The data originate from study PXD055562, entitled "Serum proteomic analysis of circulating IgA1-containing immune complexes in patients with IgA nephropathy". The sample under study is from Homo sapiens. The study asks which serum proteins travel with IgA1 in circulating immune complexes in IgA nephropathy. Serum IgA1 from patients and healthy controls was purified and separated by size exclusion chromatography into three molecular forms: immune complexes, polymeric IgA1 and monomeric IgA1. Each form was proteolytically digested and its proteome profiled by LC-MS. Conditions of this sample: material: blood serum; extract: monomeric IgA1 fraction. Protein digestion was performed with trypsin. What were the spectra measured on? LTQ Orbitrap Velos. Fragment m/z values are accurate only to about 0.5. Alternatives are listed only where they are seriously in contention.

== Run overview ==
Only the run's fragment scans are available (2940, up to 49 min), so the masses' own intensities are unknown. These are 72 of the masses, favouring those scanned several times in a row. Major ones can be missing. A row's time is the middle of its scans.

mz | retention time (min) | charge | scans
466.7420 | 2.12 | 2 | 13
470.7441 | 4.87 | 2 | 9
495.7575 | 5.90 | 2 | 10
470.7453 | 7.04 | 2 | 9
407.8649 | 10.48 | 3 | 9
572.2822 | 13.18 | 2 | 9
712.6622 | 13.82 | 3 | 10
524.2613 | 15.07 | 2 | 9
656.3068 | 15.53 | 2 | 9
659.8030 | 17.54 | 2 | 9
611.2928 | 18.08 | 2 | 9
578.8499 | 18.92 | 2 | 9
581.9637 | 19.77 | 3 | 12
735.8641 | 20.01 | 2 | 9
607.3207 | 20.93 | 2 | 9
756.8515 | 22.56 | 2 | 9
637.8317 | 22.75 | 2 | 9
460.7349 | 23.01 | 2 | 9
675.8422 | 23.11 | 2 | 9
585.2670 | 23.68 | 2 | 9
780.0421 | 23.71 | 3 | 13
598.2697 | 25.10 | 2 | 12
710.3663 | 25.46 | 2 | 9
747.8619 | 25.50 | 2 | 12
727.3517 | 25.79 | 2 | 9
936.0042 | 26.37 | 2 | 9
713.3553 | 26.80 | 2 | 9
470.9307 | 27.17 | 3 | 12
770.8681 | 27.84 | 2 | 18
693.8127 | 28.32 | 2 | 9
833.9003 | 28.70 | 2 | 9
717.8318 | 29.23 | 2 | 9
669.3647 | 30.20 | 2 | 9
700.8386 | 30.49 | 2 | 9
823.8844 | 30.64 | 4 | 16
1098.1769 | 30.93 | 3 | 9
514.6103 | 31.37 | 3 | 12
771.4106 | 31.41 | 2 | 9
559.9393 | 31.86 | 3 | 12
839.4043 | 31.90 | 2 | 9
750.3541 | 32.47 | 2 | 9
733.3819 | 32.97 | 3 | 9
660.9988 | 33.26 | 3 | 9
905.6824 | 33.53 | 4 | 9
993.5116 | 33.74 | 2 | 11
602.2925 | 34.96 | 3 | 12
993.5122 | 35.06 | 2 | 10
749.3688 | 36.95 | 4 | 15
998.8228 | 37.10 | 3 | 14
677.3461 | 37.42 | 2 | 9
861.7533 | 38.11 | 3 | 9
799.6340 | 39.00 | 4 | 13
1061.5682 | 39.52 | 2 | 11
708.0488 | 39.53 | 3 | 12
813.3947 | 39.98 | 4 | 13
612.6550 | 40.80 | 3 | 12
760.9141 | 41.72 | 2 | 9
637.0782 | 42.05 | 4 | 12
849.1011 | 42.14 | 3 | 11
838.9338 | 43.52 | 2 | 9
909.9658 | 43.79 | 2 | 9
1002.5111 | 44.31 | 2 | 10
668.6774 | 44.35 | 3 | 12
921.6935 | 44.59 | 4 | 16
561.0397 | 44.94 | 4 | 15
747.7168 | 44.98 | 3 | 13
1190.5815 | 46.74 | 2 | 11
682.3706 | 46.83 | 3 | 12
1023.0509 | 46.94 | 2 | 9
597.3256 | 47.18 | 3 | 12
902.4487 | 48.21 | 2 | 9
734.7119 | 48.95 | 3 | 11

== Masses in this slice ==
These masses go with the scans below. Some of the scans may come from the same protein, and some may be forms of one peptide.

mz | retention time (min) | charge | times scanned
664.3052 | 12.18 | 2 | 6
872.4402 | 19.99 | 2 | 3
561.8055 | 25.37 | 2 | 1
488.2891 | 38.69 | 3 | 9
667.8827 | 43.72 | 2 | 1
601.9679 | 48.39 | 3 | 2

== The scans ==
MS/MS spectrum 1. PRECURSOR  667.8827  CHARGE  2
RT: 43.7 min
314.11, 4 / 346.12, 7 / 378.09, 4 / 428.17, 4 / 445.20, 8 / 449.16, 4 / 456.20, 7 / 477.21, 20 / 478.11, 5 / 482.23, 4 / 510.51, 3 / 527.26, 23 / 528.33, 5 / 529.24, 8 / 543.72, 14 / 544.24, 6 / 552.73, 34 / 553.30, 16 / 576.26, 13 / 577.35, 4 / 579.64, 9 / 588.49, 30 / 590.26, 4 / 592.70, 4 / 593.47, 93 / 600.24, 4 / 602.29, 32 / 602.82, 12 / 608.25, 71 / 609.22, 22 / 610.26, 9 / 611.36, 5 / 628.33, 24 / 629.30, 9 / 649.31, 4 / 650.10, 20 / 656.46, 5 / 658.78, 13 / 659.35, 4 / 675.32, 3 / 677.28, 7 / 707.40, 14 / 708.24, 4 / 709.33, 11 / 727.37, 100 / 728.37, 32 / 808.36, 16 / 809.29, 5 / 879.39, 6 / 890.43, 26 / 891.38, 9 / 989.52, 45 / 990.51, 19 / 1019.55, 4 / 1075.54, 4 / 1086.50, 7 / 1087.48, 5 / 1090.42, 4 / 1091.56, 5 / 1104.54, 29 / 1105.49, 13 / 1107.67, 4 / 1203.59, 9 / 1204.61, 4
Peak identities: {"y(3) +DVL": 346.12, "y(4) +V": 445.20, "y(5) +Y": 608.25, "y(6) +V": 707.40, "y(7) +T": 808.36, "y(8) +A": 879.39, "y(10) +DL": 1107.67, "b(4)": 456.20, "b(5) +A": 527.26, "b(6) +T": 628.33, "b(7) +V": 727.37, "b(8) +Y": 890.43, "b(9) +V": 989.52, "b(10) +D": 1104.54, "b(10)^2+": 552.73, "b(11) +V": 1203.59, "b(11)^2+": 602.29, "y(5)-H2O": 590.26, "b(7)-H2O": 709.33, "b(10)-H2O": 1086.50, "b(11)-H2O^2+": 593.47, "precursor-H2O^2+": 658.78, "b(5) isotope": 528.33, "y(5) isotope": 609.22, "b(6) isotope": 629.30, "y(6) isotope": 708.24, "b(7) isotope": 728.37, "y(7) isotope": 809.29, "b(8) isotope": 891.38, "b(9) isotope": 990.51, "b(10) isotope": 1105.49, "b(11) isotope": 1204.61}
Hits:
- VKDLATVYVDVL: secure, 99%
From: Apolipoprotein A-I (APOA1, P02647)

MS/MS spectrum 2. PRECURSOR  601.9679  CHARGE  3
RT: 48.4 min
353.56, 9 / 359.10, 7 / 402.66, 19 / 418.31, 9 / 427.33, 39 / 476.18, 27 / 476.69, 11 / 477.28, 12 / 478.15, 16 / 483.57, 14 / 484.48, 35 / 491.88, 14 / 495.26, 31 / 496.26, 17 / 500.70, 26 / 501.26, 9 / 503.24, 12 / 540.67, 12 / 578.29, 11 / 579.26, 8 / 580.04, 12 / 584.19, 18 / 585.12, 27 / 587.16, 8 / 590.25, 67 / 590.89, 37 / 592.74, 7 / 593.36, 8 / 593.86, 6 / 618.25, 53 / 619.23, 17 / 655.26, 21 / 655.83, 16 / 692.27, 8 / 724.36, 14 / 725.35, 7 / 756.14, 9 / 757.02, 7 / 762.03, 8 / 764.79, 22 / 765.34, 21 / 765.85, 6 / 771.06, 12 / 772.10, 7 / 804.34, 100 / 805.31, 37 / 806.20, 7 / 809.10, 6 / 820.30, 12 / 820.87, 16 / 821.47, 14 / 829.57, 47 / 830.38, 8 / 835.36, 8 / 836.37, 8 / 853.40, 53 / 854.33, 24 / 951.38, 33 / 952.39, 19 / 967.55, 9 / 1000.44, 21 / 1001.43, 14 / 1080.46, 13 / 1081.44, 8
Peak identities: {"y(4)": 503.24, "y(5) +D": 618.25, "y(6) +W": 804.34, "y(6)^2+": 402.66, "y(7) +F": 951.38, "y(7)^2+": 476.18, "y(8) +E": 1080.46, "y(8)^2+": 540.67, "y(10)^2+ +TQ": 655.26, "b(5)": 495.26, "b(7) +TQ": 724.36, "b(8) +E": 853.40, "b(8)^2+": 427.33, "b(9) +F": 1000.44, "b(9)^2+": 500.70, "b(13)^2+": 764.79, "b(14)^2+ +E": 829.57, "b(6)-H2O": 578.29, "b(8)-H2O": 835.36, "b(8)-H2O^2+": 418.31, "b(9)-H2O^2+": 491.88, "b(14)-H2O^2+": 820.30, "y(5) isotope": 619.23, "b(7) isotope": 725.35, "y(6) isotope": 805.31, "b(8) isotope": 854.33, "y(7) isotope": 952.39, "b(9) isotope": 1001.43, "y(8) isotope": 1081.44}
Hits:
- QLGPVTQEFWDNLEK: probable, 90%
From: Apolipoprotein A-I (APOA1, P02647)

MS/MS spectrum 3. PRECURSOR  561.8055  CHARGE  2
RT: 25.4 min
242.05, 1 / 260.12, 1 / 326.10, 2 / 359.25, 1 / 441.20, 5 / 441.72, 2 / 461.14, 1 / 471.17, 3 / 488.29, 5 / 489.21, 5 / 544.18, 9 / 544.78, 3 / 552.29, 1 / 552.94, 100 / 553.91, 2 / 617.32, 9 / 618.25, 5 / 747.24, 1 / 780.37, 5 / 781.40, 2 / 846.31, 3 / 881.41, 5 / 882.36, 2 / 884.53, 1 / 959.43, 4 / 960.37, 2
Peak identities: {"y(2) +LK": 260.12, "y(3) +V": 359.25, "y(5) +EE": 617.32, "y(6) +Y": 780.37, "y(7) +T": 881.41, "y(7)^2+": 441.20, "y(4)-NH3": 471.17, "b(3)-NH3": 326.10, "b(6)-NH3": 747.24, "b(7)-NH3": 846.31, "b(8)-NH3": 959.43, "precursor-H2O^2+": 552.94, "y(6) isotope": 781.40, "y(7) isotope": 882.36, "b(8)-NH3 isotope": 960.37}
Hits:
- QLTYEEVLK: secure, 99%
From: Inter-alpha-trypsin inhibitor heavy chain H1 (ITIH1, P19827)

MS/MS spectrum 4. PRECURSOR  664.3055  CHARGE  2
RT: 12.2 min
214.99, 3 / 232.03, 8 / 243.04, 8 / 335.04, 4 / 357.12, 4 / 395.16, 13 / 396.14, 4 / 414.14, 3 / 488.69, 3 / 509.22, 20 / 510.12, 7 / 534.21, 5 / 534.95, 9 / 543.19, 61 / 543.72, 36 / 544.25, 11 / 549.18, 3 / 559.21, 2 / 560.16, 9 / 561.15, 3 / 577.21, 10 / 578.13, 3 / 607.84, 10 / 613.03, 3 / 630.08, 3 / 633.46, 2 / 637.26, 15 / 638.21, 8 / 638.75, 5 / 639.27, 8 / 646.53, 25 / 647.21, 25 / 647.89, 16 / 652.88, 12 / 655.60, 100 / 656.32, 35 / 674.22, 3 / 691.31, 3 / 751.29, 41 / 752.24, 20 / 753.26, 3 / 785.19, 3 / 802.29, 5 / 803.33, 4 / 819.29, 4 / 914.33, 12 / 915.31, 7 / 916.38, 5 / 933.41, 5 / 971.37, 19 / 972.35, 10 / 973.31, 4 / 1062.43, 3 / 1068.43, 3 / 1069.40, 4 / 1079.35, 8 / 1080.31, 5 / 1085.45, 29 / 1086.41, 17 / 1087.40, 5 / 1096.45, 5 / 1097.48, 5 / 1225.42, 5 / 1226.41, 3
Peak identities: {"y(2) +GR": 232.03, "y(3) +Y": 395.16, "y(4) +N": 509.22, "y(5) +Q": 637.26, "y(6) +N": 751.29, "y(7) +Y": 914.33, "y(8) +G": 971.37, "y(9) +N": 1085.45, "y(9)^2+": 543.19, "y(10)^2+ +E": 607.84, "b(2) +LE": 243.04, "b(3) +N": 357.12, "b(4) +G": 414.14, "b(5) +Y": 577.21, "b(6) +N": 691.31, "b(7) +Q": 819.29, "b(8) +N": 933.41, "b(9) +Y": 1096.45, "b(5)-H2O": 559.21, "b(5)-NH3": 560.16, "b(6)-NH3": 674.22, "b(7)-NH3": 802.29, "b(9)-NH3": 1079.35, "a(5)": 549.18, "precursor-H2O^2+": 655.60, "y(4) isotope": 510.12, "b(5)-NH3 isotope": 561.15, "b(5) isotope": 578.13, "y(6) isotope": 752.24, "b(7)-NH3 isotope": 803.33, "y(8) isotope": 972.35, "b(9)-NH3 isotope": 1080.31, "y(9) isotope": 1086.41}
Hits:
- LENGYNQNYGR: secure, 99%
From: Complement factor H (CFH, P08603) (or a close relative)

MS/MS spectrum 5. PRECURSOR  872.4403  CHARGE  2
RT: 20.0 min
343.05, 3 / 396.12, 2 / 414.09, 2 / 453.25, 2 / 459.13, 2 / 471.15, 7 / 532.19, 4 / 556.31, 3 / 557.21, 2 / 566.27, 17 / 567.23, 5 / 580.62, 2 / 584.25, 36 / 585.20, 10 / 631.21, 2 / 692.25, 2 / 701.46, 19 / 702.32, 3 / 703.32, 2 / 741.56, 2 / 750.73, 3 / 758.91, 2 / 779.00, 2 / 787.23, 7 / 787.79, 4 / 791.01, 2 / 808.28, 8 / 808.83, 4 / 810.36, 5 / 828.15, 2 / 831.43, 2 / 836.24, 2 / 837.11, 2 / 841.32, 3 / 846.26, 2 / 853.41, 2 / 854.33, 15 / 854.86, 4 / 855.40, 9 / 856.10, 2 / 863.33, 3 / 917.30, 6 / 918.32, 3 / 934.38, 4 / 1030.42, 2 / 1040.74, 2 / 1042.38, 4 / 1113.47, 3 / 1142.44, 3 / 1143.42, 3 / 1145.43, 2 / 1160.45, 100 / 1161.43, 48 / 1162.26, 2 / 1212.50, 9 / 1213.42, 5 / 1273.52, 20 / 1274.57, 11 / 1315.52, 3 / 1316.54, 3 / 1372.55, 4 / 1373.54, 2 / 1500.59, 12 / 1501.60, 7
Peak identities: {"y(5)": 532.19, "y(6) +V": 631.21, "y(7) +A": 702.32, "y(8) +E": 831.43, "y(9) +C": 934.38, "y(11) +PE": 1160.45, "y(12) +L": 1273.52, "y(13)^2+ +K": 701.46, "y(14)^2+ +D": 758.91, "b(4)": 343.05, "b(5) +K": 471.15, "b(6) +L": 584.25, "b(8) +PE": 810.36, "b(10) +CE": 1042.38, "b(11) +A": 1113.47, "b(12) +V": 1212.50, "b(13) +C": 1315.52, "b(14) +G": 1372.55, "b(15) +K": 1500.59, "y(9)-NH3": 917.30, "y(11)-H2O": 1142.44, "b(5)-H2O": 453.25, "b(6)-H2O": 566.27, "a(6)": 556.31, "precursor-H2O^2+": 863.33, "b(6) isotope": 585.20, "y(7) isotope": 703.32, "y(9)-NH3 isotope": 918.32, "y(11) isotope": 1161.43, "b(12) isotope": 1213.42, "y(12) isotope": 1274.57, "b(13) isotope": 1316.54, "b(14) isotope": 1373.54, "b(15) isotope": 1501.60}
Hits:
- AVGDKLPECEAVCGKPK: secure, 99%
From: Haptoglobin (HP, P00738) (or a close relative)

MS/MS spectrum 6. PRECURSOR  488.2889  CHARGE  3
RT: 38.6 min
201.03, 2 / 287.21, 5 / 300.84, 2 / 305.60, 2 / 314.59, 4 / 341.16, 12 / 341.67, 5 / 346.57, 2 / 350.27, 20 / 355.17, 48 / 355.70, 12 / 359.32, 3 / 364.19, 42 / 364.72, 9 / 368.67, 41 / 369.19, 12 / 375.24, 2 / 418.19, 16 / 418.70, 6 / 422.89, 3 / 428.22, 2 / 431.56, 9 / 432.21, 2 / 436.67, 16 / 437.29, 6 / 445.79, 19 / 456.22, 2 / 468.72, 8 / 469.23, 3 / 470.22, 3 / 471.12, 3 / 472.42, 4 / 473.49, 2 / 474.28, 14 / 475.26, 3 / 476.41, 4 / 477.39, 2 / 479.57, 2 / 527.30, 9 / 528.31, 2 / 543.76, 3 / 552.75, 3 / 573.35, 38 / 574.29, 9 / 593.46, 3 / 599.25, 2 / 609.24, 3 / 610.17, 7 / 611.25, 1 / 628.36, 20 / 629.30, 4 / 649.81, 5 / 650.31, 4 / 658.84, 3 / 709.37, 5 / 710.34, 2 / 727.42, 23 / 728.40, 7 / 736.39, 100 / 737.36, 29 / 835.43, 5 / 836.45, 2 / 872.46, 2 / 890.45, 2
Against scan 1, the neutral mass is about 128.09 Da heavier. The peaks in common include that scan's b(5), b(6), b(7), b(8) and b(10)^2+. Moved by the same mass: that scan's y(3) to 474.28 (y(4) here), y(4) to 573.35 (y(5) here), y(5) to 736.39 (y(6) here), y(6) to 835.43 (y(7) here).
Peak identities: {"y(3) +VLK": 359.32, "y(4) +D": 474.28, "y(5) +V": 573.35, "y(5)^2+": 287.21, "y(6) +Y": 736.39, "y(6)^2+": 368.67, "y(7) +V": 835.43, "y(7)^2+": 418.19, "y(8)^2+ +T": 468.72, "b(5)": 527.30, "b(6) +T": 628.36, "b(6)^2+": 314.59, "b(7) +V": 727.42, "b(7)^2+": 364.19, "b(8) +Y": 890.45, "b(8)^2+": 445.79, "b(10)^2+ +VD": 552.75, "b(12)^2+ +VL": 658.84, "y(3)-H2O": 341.16, "b(7)-H2O": 709.37, "b(7)-H2O^2+": 355.17, "b(8)-H2O^2+": 436.67, "y(4) isotope": 475.26, "b(5) isotope": 528.31, "y(5) isotope": 574.29, "b(6) isotope": 629.30, "b(7)-H2O isotope": 710.34, "b(7) isotope": 728.40, "y(6) isotope": 737.36, "y(7) isotope": 836.45}
Hits:
- VKDLATVYVDVLK: secure, 99%
From: Apolipoprotein A-I (APOA1, P02647)

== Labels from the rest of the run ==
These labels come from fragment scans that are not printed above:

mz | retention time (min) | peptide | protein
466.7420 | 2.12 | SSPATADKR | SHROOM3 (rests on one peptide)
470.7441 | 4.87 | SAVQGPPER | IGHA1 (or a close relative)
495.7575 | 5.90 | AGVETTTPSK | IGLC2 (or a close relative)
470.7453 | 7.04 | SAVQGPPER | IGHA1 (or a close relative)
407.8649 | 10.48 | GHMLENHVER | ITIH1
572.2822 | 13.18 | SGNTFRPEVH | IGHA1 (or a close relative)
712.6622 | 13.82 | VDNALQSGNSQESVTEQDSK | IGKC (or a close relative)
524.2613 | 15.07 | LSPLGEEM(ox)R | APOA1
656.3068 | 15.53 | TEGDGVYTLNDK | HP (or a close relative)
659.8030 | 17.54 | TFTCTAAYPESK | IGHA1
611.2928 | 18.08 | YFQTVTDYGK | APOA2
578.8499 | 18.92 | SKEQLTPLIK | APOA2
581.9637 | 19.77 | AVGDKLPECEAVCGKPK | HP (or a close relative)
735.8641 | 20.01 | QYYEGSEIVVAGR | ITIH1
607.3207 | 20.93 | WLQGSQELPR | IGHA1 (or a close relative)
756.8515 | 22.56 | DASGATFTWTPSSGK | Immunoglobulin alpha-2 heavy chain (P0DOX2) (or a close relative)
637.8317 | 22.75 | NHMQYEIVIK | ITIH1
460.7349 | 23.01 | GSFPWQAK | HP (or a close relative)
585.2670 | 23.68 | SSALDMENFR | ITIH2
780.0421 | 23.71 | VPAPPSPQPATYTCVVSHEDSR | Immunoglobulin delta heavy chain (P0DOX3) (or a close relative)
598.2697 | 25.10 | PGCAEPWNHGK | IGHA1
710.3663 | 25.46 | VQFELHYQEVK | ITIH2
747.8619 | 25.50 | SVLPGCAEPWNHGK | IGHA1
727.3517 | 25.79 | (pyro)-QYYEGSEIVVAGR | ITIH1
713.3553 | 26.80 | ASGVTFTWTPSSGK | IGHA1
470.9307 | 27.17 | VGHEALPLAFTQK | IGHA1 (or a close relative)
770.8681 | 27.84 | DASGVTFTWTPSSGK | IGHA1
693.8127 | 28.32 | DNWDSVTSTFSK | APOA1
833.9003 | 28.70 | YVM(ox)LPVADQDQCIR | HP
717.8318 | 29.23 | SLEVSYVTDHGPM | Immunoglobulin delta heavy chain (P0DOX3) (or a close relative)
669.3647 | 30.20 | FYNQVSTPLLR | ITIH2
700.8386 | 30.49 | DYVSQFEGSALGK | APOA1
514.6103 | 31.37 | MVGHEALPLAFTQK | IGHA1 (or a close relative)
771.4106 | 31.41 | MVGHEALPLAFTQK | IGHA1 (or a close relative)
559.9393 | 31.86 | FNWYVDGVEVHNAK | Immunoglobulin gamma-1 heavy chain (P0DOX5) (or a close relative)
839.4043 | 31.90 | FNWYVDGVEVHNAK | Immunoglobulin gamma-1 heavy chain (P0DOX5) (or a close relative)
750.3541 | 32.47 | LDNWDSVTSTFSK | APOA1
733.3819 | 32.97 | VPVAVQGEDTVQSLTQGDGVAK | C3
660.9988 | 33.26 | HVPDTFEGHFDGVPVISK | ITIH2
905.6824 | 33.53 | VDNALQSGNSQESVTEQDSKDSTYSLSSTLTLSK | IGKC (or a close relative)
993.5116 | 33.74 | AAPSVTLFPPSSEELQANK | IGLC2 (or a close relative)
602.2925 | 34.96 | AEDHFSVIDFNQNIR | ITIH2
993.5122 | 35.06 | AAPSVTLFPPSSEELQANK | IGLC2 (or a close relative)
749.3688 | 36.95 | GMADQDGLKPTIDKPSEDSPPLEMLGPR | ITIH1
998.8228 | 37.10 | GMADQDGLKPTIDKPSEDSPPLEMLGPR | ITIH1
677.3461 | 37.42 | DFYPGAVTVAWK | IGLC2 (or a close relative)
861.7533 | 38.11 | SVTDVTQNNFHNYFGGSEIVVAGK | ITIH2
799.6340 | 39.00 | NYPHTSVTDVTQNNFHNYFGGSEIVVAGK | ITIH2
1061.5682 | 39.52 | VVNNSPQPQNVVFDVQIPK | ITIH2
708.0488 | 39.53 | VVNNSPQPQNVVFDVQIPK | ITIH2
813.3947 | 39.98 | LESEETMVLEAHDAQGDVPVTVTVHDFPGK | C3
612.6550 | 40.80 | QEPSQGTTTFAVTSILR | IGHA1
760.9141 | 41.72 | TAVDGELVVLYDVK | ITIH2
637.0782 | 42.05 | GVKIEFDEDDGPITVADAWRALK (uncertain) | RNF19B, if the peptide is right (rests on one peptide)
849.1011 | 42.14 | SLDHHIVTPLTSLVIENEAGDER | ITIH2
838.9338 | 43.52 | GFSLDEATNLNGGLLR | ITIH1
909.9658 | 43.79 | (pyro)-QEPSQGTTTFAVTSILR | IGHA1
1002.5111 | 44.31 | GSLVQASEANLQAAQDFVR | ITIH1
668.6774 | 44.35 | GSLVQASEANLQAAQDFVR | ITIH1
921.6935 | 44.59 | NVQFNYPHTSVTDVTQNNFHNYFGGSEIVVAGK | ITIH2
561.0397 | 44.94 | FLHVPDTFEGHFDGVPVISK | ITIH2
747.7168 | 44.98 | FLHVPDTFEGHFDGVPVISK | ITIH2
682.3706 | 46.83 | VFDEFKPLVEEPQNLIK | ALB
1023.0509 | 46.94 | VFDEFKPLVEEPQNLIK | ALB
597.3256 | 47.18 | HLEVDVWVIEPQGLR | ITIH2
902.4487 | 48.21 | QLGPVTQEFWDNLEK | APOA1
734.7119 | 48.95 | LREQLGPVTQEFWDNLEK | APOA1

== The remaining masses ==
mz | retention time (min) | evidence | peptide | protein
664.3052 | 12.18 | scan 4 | LENGYNQNYGR | CFH (or a close relative)
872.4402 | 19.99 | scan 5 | AVGDKLPECEAVCGKPK | HP (or a close relative)
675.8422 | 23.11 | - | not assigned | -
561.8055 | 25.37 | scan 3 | QLTYEEVLK | ITIH1
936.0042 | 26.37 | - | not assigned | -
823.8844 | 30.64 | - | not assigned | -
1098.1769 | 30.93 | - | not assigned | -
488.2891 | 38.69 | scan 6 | VKDLATVYVDVLK | APOA1
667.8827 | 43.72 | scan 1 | VKDLATVYVDVL | APOA1
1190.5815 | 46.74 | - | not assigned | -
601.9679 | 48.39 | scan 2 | QLGPVTQEFWDNLEK | APOA1

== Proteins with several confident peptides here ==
- Scans 1, 2 and 6: 3 peptides of Apolipoprotein A-I (APOA1, P02647). These scans cover residues 35-47 and 87-101 of its 267 residues.